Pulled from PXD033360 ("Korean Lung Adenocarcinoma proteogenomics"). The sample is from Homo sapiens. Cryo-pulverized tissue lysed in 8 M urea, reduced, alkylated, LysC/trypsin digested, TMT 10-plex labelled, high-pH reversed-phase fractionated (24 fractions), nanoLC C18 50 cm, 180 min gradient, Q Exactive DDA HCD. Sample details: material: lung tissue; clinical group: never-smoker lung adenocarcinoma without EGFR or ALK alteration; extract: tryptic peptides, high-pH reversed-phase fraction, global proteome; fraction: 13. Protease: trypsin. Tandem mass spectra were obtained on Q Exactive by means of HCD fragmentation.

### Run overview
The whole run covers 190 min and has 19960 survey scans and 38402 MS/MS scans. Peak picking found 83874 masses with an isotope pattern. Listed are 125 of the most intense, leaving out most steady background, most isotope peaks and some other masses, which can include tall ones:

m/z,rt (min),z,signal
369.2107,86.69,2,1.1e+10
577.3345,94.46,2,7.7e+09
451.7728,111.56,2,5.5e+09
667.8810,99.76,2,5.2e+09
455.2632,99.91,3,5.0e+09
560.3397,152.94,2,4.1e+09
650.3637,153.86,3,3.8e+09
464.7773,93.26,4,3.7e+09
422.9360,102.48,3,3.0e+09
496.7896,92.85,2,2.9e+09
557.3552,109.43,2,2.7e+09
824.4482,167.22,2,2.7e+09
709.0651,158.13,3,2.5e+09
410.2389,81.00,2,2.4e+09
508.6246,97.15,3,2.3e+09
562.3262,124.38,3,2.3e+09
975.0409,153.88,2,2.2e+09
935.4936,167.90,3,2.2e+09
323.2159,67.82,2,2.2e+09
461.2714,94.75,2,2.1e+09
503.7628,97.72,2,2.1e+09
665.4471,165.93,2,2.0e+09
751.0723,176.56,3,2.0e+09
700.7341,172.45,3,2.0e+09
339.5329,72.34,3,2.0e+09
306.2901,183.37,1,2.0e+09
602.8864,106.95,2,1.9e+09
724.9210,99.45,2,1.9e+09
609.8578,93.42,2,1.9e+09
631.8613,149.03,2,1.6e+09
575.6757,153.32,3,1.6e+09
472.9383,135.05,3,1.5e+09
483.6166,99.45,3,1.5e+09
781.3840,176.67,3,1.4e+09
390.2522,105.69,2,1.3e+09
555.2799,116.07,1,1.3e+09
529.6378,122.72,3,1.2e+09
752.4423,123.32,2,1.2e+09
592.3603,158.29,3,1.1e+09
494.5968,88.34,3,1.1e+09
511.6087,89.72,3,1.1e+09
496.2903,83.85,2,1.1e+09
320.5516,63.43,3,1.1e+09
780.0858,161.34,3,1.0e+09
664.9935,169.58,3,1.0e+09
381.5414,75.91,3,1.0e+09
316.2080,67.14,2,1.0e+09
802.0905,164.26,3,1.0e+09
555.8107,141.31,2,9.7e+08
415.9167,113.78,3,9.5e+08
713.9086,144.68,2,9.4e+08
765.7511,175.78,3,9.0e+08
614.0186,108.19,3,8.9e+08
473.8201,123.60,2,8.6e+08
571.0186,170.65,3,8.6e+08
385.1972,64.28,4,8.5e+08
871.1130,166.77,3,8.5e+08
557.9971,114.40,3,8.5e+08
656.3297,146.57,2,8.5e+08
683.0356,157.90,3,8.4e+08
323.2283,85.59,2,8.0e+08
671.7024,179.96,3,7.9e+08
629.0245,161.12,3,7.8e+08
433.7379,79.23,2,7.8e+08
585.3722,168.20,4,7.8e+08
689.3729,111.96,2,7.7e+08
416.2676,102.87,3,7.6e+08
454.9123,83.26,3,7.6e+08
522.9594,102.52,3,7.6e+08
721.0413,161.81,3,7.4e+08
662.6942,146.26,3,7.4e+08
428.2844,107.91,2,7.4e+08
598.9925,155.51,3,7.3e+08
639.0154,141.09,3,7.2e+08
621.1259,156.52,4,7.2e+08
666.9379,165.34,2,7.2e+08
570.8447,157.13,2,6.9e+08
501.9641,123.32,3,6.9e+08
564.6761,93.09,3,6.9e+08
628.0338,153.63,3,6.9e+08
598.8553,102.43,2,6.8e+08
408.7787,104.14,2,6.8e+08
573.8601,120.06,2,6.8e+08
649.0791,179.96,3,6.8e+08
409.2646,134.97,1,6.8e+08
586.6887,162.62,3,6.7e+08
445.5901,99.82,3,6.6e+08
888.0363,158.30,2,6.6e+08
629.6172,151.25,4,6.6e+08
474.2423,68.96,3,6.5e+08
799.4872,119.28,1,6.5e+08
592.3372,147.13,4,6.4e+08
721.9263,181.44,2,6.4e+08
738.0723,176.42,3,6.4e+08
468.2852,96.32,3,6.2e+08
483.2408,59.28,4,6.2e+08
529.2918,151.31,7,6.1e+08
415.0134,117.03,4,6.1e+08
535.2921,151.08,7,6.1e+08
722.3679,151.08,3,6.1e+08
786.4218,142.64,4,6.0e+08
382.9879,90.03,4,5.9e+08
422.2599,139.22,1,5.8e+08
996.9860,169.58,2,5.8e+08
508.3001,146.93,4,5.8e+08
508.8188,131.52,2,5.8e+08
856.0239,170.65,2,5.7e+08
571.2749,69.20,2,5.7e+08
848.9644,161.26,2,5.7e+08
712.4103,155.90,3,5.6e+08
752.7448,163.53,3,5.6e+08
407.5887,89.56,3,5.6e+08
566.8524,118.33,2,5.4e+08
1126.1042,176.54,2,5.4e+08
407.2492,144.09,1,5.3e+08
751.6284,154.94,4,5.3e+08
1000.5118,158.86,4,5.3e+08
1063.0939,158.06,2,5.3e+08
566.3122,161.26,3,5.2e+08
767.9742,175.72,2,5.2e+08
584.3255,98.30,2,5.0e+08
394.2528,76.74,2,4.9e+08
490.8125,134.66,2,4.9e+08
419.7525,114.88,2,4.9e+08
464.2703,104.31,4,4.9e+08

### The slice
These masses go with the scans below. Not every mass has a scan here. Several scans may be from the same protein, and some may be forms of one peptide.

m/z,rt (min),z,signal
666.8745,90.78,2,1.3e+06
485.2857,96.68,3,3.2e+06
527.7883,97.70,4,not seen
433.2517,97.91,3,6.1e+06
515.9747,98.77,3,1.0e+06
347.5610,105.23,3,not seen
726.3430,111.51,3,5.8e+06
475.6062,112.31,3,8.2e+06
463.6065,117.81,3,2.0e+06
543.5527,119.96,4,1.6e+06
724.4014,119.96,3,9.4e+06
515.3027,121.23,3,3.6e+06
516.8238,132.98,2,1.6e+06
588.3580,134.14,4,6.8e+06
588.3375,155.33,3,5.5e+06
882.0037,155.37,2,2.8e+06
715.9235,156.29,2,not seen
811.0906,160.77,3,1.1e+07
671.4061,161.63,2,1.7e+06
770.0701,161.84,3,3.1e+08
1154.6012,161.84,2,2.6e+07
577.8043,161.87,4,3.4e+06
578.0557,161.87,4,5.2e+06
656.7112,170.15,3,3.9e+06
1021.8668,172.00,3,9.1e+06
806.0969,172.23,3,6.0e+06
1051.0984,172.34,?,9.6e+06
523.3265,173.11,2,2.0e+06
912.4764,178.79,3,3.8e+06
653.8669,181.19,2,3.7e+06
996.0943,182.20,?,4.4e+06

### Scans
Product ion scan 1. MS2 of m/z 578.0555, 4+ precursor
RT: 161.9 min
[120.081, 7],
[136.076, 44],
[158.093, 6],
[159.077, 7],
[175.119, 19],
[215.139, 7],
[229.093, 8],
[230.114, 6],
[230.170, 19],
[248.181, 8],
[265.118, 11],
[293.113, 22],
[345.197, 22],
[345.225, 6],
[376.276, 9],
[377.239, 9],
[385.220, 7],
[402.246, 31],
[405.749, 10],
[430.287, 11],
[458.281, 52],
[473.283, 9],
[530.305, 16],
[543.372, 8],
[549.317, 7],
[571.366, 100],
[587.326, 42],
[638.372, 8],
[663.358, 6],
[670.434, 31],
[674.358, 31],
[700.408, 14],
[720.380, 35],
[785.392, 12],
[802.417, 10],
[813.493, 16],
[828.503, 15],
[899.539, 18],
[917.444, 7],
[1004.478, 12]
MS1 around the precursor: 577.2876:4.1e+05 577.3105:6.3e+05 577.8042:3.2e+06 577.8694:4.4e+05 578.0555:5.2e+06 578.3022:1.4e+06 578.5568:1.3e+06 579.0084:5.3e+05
Best hit: (+229.16)-DLLVTGAYEISDQSGGAGGLR as its M+1 isotope, confident
Peaks accounted for:
mz,ion
571.37,b3
458.28,b2
136.08,Imm-Y
587.33,y7
674.36,y8
670.43,b4
402.25,y4
345.20,b1
293.11,internal YE
230.17,tag ion
175.12,y1
899.54,b7
530.31,y6
828.50,b6
1004.48,y11
785.39,y9-NH3
265.12,internal YE-CO
430.29,a2
802.42,y9
473.28,y5
543.37,a3
159.08,internal TG
385.22,y4-NH3
917.44,y10
158.09,y1-NH3
230.11,internal TGA
345.23,y3

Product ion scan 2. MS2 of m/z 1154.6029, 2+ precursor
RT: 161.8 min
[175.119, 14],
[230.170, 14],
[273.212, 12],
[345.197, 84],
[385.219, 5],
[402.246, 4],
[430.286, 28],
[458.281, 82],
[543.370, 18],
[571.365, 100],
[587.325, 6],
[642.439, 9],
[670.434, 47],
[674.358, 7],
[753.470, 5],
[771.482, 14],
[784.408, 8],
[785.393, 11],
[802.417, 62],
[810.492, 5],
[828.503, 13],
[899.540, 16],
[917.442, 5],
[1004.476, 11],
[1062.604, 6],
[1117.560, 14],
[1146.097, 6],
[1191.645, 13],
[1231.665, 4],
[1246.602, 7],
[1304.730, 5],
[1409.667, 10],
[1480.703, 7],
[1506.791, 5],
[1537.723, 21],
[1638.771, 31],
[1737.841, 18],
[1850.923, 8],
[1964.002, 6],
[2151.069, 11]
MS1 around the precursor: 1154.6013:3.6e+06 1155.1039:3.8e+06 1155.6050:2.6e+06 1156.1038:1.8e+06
Best hit: (+229.16)-DLLVTGAYEISDQSGGAGGLR, confident
Peaks accounted for:
mz,ion
571.37,b3
345.20,b1
458.28,b2
802.42,y9
670.43,b4
1638.77,y17
430.29,a2
1537.72,y16
543.37,a3
1737.84,y18
899.54,b7
1117.56,y12
230.17,tag ion
771.48,b5
175.12,y1
828.50,b6
1191.65,b9
785.39,y9-NH3
1004.48,y11
1409.67,y14
642.44,a4
1850.92,y19
784.41,y9-H2O
1480.70,y15
674.36,y8
1246.60,y13
1062.60,b8
587.33,y7
1146.10,precursor-NH3 2+
385.22,y4-NH3
753.47,b5-H2O
1506.79,b12
917.44,y10
810.49,b6-H2O
1304.73,b10
402.25,y4

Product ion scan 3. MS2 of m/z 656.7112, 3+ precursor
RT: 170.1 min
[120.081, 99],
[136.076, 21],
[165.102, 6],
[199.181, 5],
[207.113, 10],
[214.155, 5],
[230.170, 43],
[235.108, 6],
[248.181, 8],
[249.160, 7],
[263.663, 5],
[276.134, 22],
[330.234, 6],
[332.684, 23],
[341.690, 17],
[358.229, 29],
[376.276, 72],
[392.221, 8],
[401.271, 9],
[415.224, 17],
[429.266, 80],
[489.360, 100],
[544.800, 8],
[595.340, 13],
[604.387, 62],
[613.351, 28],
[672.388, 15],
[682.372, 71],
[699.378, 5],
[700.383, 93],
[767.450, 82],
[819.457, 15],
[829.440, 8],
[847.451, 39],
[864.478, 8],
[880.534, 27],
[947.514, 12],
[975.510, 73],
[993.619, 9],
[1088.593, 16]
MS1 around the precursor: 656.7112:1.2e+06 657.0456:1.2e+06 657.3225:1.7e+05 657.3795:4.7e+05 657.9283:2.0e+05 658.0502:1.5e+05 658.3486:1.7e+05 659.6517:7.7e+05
Best hit: (+229.16)-QAPSSFQLLYDLK(+229.16), confident
Peaks accounted for:
mz,ion
489.36,y2
120.08,Imm-F
700.38,b5
767.45,y4
429.27,b2
975.51,b7
376.28,y1
682.37,b5-H2O
604.39,y3
230.17,tag ion
847.45,b6
358.23,b1
613.35,b4
880.53,y5
276.13,internal FQ
136.08,Imm-Y
1088.59,b8
672.39,a5
819.46,a6
595.34,b4-H2O
947.51,a7
207.11,internal SF-CO
401.27,a2
993.62,y6
829.44,b6-H2O
235.11,internal SF
330.23,a1

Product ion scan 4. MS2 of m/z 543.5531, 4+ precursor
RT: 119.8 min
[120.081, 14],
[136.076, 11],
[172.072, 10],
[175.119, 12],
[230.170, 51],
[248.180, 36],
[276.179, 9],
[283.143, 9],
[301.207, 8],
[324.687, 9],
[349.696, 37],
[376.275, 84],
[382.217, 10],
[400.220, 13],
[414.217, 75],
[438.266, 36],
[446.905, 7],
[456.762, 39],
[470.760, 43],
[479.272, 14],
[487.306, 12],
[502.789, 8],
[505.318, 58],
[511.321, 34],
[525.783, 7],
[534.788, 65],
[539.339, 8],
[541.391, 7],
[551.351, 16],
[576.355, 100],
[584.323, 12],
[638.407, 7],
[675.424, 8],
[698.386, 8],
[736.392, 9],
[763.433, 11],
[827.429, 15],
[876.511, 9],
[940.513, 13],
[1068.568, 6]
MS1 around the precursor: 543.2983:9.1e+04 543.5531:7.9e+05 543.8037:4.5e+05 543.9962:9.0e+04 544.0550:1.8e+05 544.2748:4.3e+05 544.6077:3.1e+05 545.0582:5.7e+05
Best hit: (+229.16)-AHLM(+15.99)EIQVNGGTVAEK(+229.16), confident
Peaks accounted for:
mz,ion
576.36,y3
376.28,y1
414.22,b5 2+
534.79,b7 2+
505.32,y2
230.17,tag ion
470.76,b6 2+
349.70,b4 2+
438.27,b2
551.35,b3
827.43,b5
940.51,b6
584.32,b8 2+
487.31,y2-H2O
763.43,b5-CH4SO
172.07,internal NG
876.51,b6-CH4SO
276.18,b3 2+
675.42,y4
698.39,b4
301.21,b1
525.78,b7-H2O 2+
1068.57,b7

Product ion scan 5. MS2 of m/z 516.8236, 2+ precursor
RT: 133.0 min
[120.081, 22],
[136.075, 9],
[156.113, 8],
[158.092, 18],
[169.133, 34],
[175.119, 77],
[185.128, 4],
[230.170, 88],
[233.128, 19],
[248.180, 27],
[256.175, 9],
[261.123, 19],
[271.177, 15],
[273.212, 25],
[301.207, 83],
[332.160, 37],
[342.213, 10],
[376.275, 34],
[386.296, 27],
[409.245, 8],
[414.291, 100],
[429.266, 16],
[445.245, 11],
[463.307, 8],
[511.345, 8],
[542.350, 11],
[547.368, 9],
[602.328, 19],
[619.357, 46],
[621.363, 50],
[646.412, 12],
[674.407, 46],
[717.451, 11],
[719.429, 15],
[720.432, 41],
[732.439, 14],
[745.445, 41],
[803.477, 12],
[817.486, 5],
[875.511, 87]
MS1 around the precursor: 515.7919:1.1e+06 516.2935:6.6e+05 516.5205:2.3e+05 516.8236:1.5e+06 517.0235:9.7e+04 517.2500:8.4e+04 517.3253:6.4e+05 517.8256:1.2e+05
Best hit: (+229.16)-AILM(+15.99)ALR, confident
Peaks accounted for:
mz,ion
414.29,b2
230.17,tag ion
301.21,b1
175.12,y1
619.36,y5
674.41,b4
745.45,b5
332.16,internal LM(+15.99)A
386.30,a2
273.21,a1
602.33,y5-NH3
158.09,y1-NH3
271.18,y2-NH3
732.44,y6
646.41,a4
445.25,internal ILM(+15.99)A
717.45,a5
342.21,y3-NH3
185.13,internal AL

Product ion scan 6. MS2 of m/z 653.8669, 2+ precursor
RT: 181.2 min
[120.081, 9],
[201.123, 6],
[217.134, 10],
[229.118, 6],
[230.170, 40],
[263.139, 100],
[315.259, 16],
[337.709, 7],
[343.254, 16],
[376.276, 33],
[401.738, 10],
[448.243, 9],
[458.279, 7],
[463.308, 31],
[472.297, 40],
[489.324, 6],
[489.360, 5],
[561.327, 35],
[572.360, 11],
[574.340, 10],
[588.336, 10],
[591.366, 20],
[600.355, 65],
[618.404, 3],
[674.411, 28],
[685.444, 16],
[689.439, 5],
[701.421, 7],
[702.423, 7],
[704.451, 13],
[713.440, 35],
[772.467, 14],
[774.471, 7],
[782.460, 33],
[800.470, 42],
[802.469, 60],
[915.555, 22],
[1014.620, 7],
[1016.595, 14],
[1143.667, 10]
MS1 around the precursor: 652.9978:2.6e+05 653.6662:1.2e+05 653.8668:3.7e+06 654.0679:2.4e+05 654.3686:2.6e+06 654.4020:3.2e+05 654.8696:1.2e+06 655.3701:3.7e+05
Best hit: (+229.16)-IEQLSPFPF, leaning or (+229.16)-LEQISPFPF, doubtful
Fragments explained for the leading candidate:
mz,ion
263.14,y2
600.36,b3
800.47,b5
230.17,tag ion
472.30,b2
713.44,b4
782.46,b5-H2O
685.44,a4
343.25,b1
315.26,a1
572.36,a3
120.08,Imm-F
201.12,internal LS

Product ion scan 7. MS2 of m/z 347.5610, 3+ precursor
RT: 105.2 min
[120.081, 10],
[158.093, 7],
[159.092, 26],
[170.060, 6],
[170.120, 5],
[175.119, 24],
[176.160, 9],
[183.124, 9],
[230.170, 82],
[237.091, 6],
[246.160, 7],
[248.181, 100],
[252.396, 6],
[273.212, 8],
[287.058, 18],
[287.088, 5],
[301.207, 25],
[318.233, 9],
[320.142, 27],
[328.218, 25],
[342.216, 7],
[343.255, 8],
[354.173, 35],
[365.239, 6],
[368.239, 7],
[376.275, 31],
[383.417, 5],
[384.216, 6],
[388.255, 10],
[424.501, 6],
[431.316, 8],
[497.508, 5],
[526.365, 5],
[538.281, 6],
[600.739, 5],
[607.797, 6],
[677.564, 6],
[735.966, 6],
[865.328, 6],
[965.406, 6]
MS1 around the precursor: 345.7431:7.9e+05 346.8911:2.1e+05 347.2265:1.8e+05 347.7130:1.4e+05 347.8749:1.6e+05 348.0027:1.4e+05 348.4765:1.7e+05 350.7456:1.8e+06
Best hit: no peptide assigned

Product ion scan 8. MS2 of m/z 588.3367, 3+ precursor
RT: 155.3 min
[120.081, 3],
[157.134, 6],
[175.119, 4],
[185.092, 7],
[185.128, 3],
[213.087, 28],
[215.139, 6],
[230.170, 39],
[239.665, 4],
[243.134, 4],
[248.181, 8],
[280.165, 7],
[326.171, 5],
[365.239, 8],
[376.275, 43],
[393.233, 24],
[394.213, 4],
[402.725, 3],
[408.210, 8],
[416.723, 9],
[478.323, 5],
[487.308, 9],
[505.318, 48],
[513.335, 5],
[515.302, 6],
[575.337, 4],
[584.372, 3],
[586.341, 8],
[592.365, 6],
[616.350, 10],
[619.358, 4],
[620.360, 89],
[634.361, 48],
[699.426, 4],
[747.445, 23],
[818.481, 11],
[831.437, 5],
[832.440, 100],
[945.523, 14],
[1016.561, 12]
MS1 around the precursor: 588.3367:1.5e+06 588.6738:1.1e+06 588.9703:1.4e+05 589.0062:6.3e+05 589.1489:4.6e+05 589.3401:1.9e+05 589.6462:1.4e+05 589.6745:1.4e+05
Best hit: (+229.16)-YINPDLALEEK(+229.16), confident
Peaks accounted for:
mz,ion
832.44,b5
620.36,b3
505.32,y2
634.36,y3
376.28,y1
230.17,tag ion
213.09,internal PD
393.23,b1
747.45,y4
945.52,b6
1016.56,b7
818.48,y5
616.35,y3-H2O
487.31,y2-H2O
365.24,a1
185.09,internal PD-CO
592.37,a3
215.14,internal LE-CO
157.13,internal LA-CO
326.17,internal PDL
478.32,a2
243.13,internal LE
185.13,internal LA

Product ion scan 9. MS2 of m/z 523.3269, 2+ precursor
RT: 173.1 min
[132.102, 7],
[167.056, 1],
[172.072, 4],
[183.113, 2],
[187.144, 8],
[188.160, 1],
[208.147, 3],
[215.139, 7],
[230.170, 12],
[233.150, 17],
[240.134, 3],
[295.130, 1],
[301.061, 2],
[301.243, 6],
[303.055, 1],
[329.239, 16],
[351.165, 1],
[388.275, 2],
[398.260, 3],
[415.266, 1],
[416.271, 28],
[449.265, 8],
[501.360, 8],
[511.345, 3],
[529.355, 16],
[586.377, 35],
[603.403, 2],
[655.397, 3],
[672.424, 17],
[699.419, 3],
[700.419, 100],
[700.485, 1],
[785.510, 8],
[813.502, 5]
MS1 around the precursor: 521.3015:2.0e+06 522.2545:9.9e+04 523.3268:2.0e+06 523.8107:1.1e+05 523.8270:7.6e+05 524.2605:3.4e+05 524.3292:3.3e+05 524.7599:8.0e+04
Best hit: (+229.16)-VSIGNITL, confident
Peaks accounted for:
mz,ion
700.42,b5
586.38,b4
416.27,b2
672.42,a5
233.15,y2
529.36,b3
329.24,b1
230.17,tag ion
785.51,a6
501.36,a3
215.14,y2-H2O
132.10,y1
301.24,a1
813.50,b6
172.07,internal GN
398.26,b2-H2O
511.35,b3-H2O
388.28,a2

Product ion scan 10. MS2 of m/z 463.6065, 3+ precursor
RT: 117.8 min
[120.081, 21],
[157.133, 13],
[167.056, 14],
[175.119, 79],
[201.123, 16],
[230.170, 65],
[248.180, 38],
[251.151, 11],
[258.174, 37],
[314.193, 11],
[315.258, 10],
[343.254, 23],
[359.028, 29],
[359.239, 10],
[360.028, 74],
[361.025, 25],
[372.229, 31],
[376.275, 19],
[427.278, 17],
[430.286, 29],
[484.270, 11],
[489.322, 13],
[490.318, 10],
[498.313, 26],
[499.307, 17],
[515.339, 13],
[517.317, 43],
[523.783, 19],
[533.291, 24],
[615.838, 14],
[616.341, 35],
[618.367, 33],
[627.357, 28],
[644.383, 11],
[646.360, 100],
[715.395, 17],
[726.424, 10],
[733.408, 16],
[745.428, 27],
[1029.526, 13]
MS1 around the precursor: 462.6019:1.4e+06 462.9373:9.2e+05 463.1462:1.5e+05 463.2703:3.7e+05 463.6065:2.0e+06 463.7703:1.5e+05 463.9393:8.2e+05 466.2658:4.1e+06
Best hit: (+229.16)-LSSEVEALRR, confident
Peaks accounted for:
mz,ion
646.36,b4
175.12,y1
230.17,tag ion
517.32,b3
258.17,y4 2+
618.37,a4
372.23,y6 2+
430.29,b2
627.36,y5-NH3
745.43,b5
498.31,y4-NH3
343.25,b1
523.78,y9 2+
427.28,y3-NH3
499.31,b3-H2O
489.32,a3
515.34,y4
1029.53,y9-NH3
644.38,y5
314.19,y2-NH3
315.26,a1
726.42,y6-NH3

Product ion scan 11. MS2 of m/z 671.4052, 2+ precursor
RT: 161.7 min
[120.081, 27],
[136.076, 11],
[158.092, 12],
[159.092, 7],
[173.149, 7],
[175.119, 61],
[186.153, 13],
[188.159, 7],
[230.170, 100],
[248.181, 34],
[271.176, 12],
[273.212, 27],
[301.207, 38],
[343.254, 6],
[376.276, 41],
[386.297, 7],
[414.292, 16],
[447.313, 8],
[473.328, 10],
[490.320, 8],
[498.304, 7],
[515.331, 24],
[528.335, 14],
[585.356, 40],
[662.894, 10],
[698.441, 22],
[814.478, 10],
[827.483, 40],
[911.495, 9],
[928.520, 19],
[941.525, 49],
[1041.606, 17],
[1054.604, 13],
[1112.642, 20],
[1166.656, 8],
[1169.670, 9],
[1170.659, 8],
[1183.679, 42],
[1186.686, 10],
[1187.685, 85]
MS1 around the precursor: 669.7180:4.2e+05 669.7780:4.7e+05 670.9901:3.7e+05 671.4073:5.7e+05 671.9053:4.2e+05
Best hit: (+229.16)-ALNGLENILR, confident
Peaks accounted for:
mz,ion
230.17,tag ion
175.12,y1
941.53,b7
585.36,b4
827.48,b6
301.21,b1
273.21,a1
515.33,y4
698.44,b5
928.52,y8
1041.61,y9
414.29,b2
528.34,b3
1054.60,b8
158.09,y1-NH3
271.18,y2-NH3
662.89,precursor-NH3 2+
814.48,y7
911.50,y8-NH3
386.30,a2
498.30,y4-NH3

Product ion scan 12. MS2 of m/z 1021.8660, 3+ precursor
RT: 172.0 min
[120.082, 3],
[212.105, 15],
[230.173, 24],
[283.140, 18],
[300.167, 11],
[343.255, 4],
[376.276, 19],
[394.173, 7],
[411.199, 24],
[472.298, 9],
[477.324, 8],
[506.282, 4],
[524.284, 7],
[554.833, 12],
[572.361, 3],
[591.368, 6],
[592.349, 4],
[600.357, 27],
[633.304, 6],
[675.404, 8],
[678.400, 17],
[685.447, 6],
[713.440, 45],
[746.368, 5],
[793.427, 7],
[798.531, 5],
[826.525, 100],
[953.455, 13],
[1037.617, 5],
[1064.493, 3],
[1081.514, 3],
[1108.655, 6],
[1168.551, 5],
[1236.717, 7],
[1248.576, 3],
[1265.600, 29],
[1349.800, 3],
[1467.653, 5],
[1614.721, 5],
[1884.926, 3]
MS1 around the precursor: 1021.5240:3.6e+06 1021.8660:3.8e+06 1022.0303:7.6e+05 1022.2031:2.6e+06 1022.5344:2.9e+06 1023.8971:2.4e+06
Best hit: (+229.16)-LEQILPNAQLVFSDPSQC(+57.02)DSNTK(+229.16) as its M+1 isotope, confident
Peaks accounted for:
mz,ion
826.53,b5
713.44,b4
1265.60,y9
600.36,b3
411.20,internal PNAQ
230.17,tag ion
376.28,y1
283.14,internal PNA
678.40,y4
212.11,internal PN
953.46,y6
472.30,b2
477.32,y2
793.43,y5
1236.72,b9
524.28,internal PNAQL
1108.66,b8
591.37,y3
685.45,a4
633.30,y9 2+
1037.62,b7
1168.55,y8
798.53,a5
1614.72,y12
1467.65,y11
343.26,b1
120.08,Imm-F
572.36,a3
1248.58,y9-NH3
1349.80,b10
1081.51,y7
1064.49,y7-NH3

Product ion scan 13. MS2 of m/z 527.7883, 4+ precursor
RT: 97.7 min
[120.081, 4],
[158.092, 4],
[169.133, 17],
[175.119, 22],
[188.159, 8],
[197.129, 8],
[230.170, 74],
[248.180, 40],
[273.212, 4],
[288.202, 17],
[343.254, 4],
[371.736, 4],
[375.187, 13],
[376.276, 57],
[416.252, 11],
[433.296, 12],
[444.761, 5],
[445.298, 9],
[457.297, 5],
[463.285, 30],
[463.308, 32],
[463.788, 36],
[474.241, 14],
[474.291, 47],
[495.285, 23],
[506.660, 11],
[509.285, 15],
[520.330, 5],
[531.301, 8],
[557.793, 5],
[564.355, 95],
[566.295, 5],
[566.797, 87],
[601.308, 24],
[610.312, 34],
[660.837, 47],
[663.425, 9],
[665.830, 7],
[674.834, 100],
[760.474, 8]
Best hit: (+229.16)-EDK(+229.16)GEDSEPVTSK(+229.16), confident
Peaks accounted for:
mz,ion
674.83,b8 2+
564.36,y3
566.80,b6 2+
230.17,tag ion
376.28,y1
610.31,b7 2+
463.31,y2
601.31,b7-H2O 2+
169.13,internal PV-CO
509.29,b5 2+
474.24,b2
416.25,b3 2+
445.30,y2-H2O
663.43,y4
760.47,y5
197.13,internal PV
665.83,b8-H2O 2+
444.76,b4 2+
557.79,b6-H2O 2+
371.74,y5-H2O 2+

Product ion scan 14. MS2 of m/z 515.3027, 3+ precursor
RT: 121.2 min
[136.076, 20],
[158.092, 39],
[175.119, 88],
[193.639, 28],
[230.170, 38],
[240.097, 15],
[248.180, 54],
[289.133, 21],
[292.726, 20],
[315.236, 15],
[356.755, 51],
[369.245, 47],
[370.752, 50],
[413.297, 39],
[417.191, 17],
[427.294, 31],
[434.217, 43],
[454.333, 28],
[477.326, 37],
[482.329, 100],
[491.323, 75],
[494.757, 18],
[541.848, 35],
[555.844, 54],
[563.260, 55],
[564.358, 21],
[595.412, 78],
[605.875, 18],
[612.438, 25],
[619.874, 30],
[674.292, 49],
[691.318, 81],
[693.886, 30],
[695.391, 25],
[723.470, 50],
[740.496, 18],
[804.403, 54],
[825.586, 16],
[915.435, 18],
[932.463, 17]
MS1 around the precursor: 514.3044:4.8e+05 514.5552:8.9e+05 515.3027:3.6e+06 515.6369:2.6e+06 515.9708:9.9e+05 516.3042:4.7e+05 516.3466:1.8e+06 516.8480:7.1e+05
Best hit: (+229.16)-RLLQLQEQMR, confident
Peaks accounted for:
mz,ion
482.33,b2-NH3
175.12,y1
691.32,y5
595.41,b3-NH3
491.32,b6 2+
563.26,y4
804.40,y6
555.84,b7 2+
370.75,b4 2+
723.47,b4-NH3
674.29,y5-NH3
434.22,y3
158.09,y1-NH3
230.17,tag ion
427.29,b5 2+
619.87,b8 2+
193.64,b1 2+
612.44,b3
289.13,y2-NH3
740.50,b4
915.44,y7-NH3
417.19,y3-NH3
932.46,y7

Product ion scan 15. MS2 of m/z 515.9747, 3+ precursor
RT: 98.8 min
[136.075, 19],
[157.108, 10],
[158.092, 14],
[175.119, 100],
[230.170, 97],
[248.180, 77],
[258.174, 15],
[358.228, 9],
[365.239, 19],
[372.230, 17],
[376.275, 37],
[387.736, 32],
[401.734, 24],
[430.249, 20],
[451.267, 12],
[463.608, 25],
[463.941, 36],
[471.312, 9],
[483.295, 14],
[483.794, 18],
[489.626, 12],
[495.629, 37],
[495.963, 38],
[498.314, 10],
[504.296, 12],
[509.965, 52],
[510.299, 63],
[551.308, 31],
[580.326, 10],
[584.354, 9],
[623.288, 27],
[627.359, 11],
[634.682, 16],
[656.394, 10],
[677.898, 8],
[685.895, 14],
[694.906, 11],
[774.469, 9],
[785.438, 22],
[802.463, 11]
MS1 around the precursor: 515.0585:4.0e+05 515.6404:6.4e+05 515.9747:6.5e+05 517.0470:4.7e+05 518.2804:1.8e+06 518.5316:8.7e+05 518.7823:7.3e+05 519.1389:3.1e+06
Best hit: (+229.16)-RLSSEVEALRR as its M+1 isotope, confident
Peaks accounted for:
mz,ion
175.12,y1
230.17,tag ion
510.30,precursor-NH3 3+ M+1
509.97,precursor-NH3 3+
551.31,b8 2+
401.73,b5 2+
785.44,b5-NH3
372.23,y6 2+
258.17,y4 2+
158.09,y1-NH3
685.90,b10 2+
451.27,b6 2+
627.36,y5-NH3
802.46,b5
157.11,y1-H2O
498.31,y4-NH3
656.39,b4-NH3
580.33,y10 2+
774.47,a5

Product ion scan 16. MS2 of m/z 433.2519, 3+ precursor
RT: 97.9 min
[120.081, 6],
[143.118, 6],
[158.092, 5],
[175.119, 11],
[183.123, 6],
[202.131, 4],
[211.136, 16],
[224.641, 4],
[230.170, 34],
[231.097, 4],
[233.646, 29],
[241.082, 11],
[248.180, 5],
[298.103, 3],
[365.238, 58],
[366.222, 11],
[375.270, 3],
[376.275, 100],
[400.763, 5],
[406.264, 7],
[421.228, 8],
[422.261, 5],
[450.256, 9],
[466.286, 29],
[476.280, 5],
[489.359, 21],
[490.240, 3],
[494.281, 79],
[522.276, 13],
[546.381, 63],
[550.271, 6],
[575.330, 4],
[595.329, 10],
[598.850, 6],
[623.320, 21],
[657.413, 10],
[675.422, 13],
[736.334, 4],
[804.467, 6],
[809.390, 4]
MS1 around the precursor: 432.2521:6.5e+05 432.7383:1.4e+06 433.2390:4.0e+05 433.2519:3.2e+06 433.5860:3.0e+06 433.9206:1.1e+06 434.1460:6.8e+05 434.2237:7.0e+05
Best hit: (+229.16)-TYEEGLK(+229.16), confident
Peaks accounted for:
mz,ion
376.28,y1
494.28,b2
546.38,y3
230.17,tag ion
466.29,a2
489.36,y2
623.32,b3
675.42,y4
595.33,a3
657.41,y4-H2O
804.47,y5
809.39,b5

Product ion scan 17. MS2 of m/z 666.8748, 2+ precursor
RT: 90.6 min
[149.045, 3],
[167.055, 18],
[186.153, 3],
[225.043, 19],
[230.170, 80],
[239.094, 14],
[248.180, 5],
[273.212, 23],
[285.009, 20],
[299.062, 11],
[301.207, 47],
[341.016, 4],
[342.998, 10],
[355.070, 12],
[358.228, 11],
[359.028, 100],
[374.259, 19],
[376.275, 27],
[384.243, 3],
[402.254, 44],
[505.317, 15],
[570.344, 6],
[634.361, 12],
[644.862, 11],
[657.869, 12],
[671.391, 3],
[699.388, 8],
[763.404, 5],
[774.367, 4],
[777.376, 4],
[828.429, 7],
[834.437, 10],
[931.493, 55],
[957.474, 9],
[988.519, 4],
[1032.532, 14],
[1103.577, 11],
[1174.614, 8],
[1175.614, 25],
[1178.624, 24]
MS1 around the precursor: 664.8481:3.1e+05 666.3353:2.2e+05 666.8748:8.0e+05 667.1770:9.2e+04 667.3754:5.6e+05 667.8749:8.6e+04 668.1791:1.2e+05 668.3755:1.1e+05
Best hit: (+229.16)-ATPAEEEK(+229.16), confident
Peaks accounted for:
mz,ion
230.17,tag ion
931.49,y6
301.21,b1
402.25,b2
376.28,y1
273.21,a1
374.26,a2
505.32,y2
1032.53,y7
634.36,y3
657.87,precursor-H2O 2+
834.44,y5
957.47,b7
699.39,b5
828.43,b6
570.34,b4
763.40,y4
671.39,a5
384.24,b2-H2O

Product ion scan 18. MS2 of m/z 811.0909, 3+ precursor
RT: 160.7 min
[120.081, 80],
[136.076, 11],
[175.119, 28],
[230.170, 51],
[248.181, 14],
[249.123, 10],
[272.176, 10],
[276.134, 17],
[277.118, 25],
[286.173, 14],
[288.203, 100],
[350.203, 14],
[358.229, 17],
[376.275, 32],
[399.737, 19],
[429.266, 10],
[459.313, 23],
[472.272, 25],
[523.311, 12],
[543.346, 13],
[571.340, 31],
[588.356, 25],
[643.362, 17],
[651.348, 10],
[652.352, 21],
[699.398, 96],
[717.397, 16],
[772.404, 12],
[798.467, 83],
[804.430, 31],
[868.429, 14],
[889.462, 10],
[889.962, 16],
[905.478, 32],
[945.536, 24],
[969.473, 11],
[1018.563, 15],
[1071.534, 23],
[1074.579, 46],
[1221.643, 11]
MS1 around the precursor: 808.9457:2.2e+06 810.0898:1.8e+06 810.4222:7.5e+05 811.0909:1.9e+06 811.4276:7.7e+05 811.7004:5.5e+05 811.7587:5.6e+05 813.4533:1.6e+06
Best hit: (+229.16)-QNVQVFEFQLTSEEM(+15.99)K(+229.16), confident
Peaks accounted for:
mz,ion
699.40,b4
798.47,b5
120.08,Imm-F
230.17,tag ion
1074.58,b7
376.28,y1
905.48,y6-CH4SO
804.43,y5-CH4SO
571.34,b3
277.12,internal FE
472.27,b2
588.36,y3-CH4SO
945.54,b6
459.31,y2-CH4SO
652.35,y3
276.13,internal FQ
358.23,b1
717.40,y4-CH4SO
1018.56,y7-CH4SO
868.43,y5
543.35,a3
523.31,y2
969.47,y6
1221.64,b8
249.12,internal FE-CO

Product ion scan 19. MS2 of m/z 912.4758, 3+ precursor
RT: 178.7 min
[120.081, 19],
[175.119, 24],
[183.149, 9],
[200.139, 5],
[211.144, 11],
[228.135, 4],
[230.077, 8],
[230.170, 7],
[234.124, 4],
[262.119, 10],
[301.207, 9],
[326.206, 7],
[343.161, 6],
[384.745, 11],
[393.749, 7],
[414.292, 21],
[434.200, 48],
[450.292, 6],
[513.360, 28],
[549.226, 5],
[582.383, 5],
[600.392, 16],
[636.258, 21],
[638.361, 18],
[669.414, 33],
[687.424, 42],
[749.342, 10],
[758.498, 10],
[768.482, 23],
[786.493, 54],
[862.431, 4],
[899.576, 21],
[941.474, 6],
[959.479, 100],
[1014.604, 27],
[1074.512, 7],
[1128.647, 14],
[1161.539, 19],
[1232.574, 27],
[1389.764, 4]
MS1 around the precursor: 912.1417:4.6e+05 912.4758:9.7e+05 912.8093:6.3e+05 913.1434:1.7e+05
Best hit: (+229.16)-ALVSSVIDNFNIASDPLISDSGDR as its M+1 isotope, confident
Peaks accounted for:
mz,ion
959.48,y9
786.49,b6
434.20,y4
687.42,b5
669.41,b5-H2O
513.36,b3
1232.57,y12
1014.60,b8
175.12,y1
768.48,b6-H2O
636.26,y6
414.29,b2
899.58,b7
1161.54,y11
120.08,Imm-F
600.39,b4
1128.65,b9
211.14,internal PL
749.34,y7
262.12,internal NF
758.50,a6
301.21,b1
183.15,internal PL-CO
230.08,internal DN
230.17,tag ion
1074.51,y10
343.16,internal IDN
941.47,y9-H2O
200.14,internal NI-CO
549.23,y5
582.38,b4-H2O
228.14,internal NI
1389.76,b11
862.43,y8
234.12,internal NF-CO

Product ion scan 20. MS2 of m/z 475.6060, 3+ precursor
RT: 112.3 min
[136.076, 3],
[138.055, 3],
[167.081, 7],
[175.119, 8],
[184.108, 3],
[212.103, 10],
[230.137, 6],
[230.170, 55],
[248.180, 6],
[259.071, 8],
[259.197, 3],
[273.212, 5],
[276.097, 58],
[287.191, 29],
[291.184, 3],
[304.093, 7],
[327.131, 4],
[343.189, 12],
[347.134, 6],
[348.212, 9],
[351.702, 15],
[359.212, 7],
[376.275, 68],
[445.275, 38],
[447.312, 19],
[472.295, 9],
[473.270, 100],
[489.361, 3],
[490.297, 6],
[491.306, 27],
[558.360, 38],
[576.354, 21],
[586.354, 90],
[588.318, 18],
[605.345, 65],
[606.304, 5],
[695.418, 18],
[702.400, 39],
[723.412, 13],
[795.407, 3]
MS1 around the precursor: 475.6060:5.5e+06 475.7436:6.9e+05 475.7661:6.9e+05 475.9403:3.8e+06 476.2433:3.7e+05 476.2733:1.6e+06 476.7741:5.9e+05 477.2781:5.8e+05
Best hit: (+229.16)-GWLHPNDK(+229.16), confident
Peaks accounted for:
mz,ion
473.27,b2
586.35,b3
376.28,y1
605.35,y3
230.17,tag ion
702.40,y4
558.36,a3
445.28,a2
287.19,b1
491.31,y2
695.42,a4
588.32,y3-NH3
351.70,y4 2+
723.41,b4
343.19,y4-NH3 2+
212.10,internal PN
327.13,internal PND
259.20,a1
184.11,internal PN-CO

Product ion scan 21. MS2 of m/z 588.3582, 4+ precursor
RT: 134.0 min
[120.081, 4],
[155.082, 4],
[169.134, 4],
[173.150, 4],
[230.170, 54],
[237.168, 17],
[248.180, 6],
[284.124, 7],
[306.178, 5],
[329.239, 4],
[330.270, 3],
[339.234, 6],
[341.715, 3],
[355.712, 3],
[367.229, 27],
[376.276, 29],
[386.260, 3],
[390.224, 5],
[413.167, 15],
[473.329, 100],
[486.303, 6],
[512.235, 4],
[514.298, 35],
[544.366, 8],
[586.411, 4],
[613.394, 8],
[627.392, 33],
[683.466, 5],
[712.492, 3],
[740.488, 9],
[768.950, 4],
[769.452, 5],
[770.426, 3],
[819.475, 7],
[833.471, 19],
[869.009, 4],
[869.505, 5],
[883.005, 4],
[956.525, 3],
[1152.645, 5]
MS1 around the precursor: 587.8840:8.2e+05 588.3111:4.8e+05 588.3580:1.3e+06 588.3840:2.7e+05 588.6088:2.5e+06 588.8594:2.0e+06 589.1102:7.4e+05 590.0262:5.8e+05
Best hit: (+229.16)-HFPVSVK(+229.16)PGEEVIPK(+229.16), confident
Peaks accounted for:
mz,ion
473.33,y2
230.17,tag ion
514.30,b2
627.39,b7 2+
376.28,y1
367.23,b1
833.47,b11 2+
237.17,y2 2+
413.17,internal PGEE
740.49,internal PVSVK(+229.16)
544.37,internal SVK(+229.16)
284.12,internal PGE
339.23,a1
486.30,a2
769.45,b10 2+ M+1
390.22,b5-H2O 2+
306.18,b3 2+
120.08,Imm-F
883.01,b12 2+
586.41,y3
512.24,internal PGEEV
155.08,internal PG
768.95,b10 2+
355.71,b4 2+

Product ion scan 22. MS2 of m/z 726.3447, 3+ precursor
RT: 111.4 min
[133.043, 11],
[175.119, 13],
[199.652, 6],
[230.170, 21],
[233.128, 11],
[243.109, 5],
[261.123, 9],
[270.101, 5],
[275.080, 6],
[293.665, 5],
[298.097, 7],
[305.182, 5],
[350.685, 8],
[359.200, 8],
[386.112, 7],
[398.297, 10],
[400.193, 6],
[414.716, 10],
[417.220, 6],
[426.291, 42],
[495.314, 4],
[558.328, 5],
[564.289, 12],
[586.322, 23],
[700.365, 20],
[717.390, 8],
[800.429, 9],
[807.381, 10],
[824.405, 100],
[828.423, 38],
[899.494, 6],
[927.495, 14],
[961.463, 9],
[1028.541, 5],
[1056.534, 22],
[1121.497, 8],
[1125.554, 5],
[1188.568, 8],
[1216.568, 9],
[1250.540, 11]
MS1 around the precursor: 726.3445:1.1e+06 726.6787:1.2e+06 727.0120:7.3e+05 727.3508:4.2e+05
Best hit: (+229.16)-PVC(+57.02)NQVEC(+57.02)HPYFNQR, confident
Peaks accounted for:
mz,ion
824.41,y6
426.29,b2
828.42,b5
586.32,b3
1056.53,b7
230.17,tag ion
700.37,b4
927.50,b6
175.12,y1
564.29,y4
1250.54,y9
233.13,internal PY-CO
133.04,Imm-C(cam)
807.38,b11 2+
398.30,a2
800.43,a5
961.46,y7
261.12,internal PY
1216.57,b8
1188.57,a8
1121.50,y8
298.10,internal C(+57.02)H
400.19,y3-NH3
417.22,y3
275.08,internal C(+57.02)N
899.49,a6
243.11,internal NQ
270.10,internal C(+57.02)H-CO
558.33,a3
1028.54,a7

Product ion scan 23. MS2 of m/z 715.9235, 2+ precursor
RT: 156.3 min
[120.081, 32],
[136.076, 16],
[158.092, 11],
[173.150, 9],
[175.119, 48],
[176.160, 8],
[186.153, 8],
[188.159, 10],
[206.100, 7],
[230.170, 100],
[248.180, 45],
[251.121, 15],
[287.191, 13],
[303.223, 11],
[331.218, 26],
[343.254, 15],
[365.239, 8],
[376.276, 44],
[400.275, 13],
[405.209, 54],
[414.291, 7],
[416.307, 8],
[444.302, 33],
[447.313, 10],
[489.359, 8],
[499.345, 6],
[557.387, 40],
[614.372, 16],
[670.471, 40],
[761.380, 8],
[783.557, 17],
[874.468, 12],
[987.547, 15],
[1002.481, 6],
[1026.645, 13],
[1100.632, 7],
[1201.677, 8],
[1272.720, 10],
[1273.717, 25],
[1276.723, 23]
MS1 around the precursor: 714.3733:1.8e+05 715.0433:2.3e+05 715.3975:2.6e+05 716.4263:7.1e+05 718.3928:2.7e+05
Best hit: (+229.16)-TLLLLQDTER, confident
Peaks accounted for:
mz,ion
230.17,tag ion
405.21,y3
175.12,y1
557.39,b3
670.47,b4
444.30,b2
331.22,b1
783.56,b5
987.55,y8
1026.65,b7
874.47,y7
303.22,a1
158.09,y1-NH3
761.38,y6
416.31,a2
1100.63,y9

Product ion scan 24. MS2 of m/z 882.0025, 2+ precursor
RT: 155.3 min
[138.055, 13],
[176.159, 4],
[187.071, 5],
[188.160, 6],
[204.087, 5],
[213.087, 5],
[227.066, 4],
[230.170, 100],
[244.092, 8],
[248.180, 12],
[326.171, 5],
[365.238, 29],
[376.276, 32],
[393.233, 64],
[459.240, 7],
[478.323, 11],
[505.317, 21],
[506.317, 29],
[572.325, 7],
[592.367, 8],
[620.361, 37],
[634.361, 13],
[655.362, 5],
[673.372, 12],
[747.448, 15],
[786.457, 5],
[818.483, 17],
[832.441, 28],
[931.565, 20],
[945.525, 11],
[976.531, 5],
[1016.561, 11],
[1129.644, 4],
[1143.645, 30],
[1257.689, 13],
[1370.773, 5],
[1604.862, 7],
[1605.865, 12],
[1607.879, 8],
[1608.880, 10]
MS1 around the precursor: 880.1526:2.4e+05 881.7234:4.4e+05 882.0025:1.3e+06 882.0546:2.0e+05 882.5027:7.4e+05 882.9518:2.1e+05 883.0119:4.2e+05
The same neutral mass as scan 8, in a different charge state and at about the same time. Recurring here: that scan's b5, b6, b7, y1, y2, y3, y4 and y5.
Best hit: (+229.16)-YINPDLALEEK(+229.16), confident
Peaks accounted for:
mz,ion
230.17,tag ion
393.23,b1
620.36,b3
376.28,y1
1143.65,y8
365.24,a1
506.32,b2
832.44,b5
505.32,y2
931.57,y6
818.48,y5
747.45,y4
634.36,y3
1257.69,y9
945.53,b6
1016.56,b7
478.32,a2
592.37,a3
572.33,y8 2+
213.09,internal PD
326.17,internal PDL
1370.77,y10
1129.64,b8

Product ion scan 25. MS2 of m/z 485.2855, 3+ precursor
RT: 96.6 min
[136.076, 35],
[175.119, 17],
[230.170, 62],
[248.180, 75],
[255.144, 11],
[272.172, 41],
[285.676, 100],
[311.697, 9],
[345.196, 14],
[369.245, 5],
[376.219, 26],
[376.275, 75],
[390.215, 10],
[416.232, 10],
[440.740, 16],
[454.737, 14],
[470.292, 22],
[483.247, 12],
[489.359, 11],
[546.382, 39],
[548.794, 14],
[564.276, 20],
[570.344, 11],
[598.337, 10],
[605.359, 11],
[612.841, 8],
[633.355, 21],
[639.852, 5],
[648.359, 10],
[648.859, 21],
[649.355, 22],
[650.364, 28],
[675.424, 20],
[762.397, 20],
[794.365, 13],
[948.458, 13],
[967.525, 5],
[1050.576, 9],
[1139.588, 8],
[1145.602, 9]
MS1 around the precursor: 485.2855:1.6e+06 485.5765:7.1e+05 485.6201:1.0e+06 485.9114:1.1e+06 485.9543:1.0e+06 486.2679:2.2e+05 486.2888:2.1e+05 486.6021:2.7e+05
Compared with scan 16, the neutral mass is about 156.10 Da heavier. The peaks in common include that scan's y1, y2, y3 and y4.
Best hit: (+229.16)-RTYEEGLK(+229.16), confident
Peaks accounted for:
mz,ion
376.28,y1
230.17,tag ion
546.38,y3
136.08,Imm-Y
470.29,b2-NH3
633.36,b3-NH3
762.40,b4-NH3
675.42,y4
454.74,b5 2+
948.46,b6-NH3
483.25,b6 2+
489.36,y2
390.22,b4 2+
967.53,y6

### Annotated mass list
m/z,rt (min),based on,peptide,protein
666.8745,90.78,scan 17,(+229.16)-ATPAEEEK(+229.16),PWP2
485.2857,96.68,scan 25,(+229.16)-RTYEEGLK(+229.16),STIP1
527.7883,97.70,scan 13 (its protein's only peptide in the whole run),(+229.16)-EDK(+229.16)GEDSEPVTSK(+229.16),ENAH (rests on one peptide)
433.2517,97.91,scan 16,(+229.16)-TYEEGLK(+229.16),STIP1
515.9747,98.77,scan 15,(+229.16)-RLSSEVEALRR as its M+1 isotope,DSP
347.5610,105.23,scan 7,unlabelled,-
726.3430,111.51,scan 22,(+229.16)-PVC(+57.02)NQVEC(+57.02)HPYFNQR,AKR1C1 (or a close relative)
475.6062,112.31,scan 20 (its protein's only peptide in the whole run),(+229.16)-GWLHPNDK(+229.16),SHC1 (rests on one peptide)
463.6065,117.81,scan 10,(+229.16)-LSSEVEALRR,DSP
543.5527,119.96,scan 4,(+229.16)-AHLM(+15.99)EIQVNGGTVAEK(+229.16),RPL3
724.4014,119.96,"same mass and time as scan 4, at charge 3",(+229.16)-AHLM(+15.99)EIQVNGGTVAEK(+229.16),RPL3
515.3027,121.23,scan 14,(+229.16)-RLLQLQEQMR,DSP
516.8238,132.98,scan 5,(+229.16)-AILM(+15.99)ALR,PWP2
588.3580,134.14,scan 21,(+229.16)-HFPVSVK(+229.16)PGEEVIPK(+229.16),AKR1C1 (or a close relative)
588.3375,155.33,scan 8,(+229.16)-YINPDLALEEK(+229.16),STIP1
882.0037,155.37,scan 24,(+229.16)-YINPDLALEEK(+229.16),STIP1
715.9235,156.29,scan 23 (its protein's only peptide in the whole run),(+229.16)-TLLLLQDTER,ERICH1 (rests on one peptide)
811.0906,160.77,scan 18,(+229.16)-QNVQVFEFQLTSEEM(+15.99)K(+229.16),AKR1C1 (or a close relative)
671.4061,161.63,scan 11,(+229.16)-ALNGLENILR,KPNA1 (or a close relative)
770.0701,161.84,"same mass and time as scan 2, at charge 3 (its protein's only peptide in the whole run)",(+229.16)-DLLVTGAYEISDQSGGAGGLR,TMED10 (rests on one peptide)
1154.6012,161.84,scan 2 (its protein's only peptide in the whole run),(+229.16)-DLLVTGAYEISDQSGGAGGLR,TMED10 (rests on one peptide)
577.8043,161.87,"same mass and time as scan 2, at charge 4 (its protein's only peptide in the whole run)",(+229.16)-DLLVTGAYEISDQSGGAGGLR,TMED10 (rests on one peptide)
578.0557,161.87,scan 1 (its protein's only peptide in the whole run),(+229.16)-DLLVTGAYEISDQSGGAGGLR as its M+1 isotope,TMED10 (rests on one peptide)
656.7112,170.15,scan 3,(+229.16)-QAPSSFQLLYDLK(+229.16),MTHFD1
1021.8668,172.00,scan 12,(+229.16)-LEQILPNAQLVFSDPSQC(+57.02)DSNTK(+229.16) as its M+1 isotope,FCHO2
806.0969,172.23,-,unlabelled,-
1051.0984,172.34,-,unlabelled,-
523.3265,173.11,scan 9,(+229.16)-VSIGNITL,FCHO2
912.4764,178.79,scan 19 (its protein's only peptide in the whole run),(+229.16)-ALVSSVIDNFNIASDPLISDSGDR as its M+1 isotope,COL6A5 (rests on one peptide)
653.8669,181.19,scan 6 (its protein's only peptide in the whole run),(+229.16)-IEQLSPFPF (I or L uncertain),OGDH (or a close relative) (rests on one peptide)
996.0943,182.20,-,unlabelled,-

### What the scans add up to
- Scans 5 and 17: 2 peptides of Periodic tryptophan protein 2 homolog (PWP2, Q15269). These scans cover residues 261-268 and 762-768 of its 919 residues.
- Scans 8, 16, 24 and 25: 3 peptides of Stress-induced-phosphoprotein 1 (STIP1, P31948). These scans cover residues 93-100 and 354-364 of its 543 residues.
- Scans 9 and 12: 2 peptides of F-BAR domain only protein 2 (FCHO2, Q0JRZ9). These scans cover residues 379-386 and 604-626 of its 810 residues.
- Scans 10, 14 and 15: 3 peptides of Desmoplakin (DSP, P15924). These scans cover residues 141-150 and 1656-1666 of its 2871 residues.
- Scans 18, 21 and 22: 3 peptides of Aldo-keto reductase family 1 member C1 (AKR1C1, Q04828). These scans cover residues 117-131, 186-200 and 279-294 of its 323 residues. Each could also come from a close relative.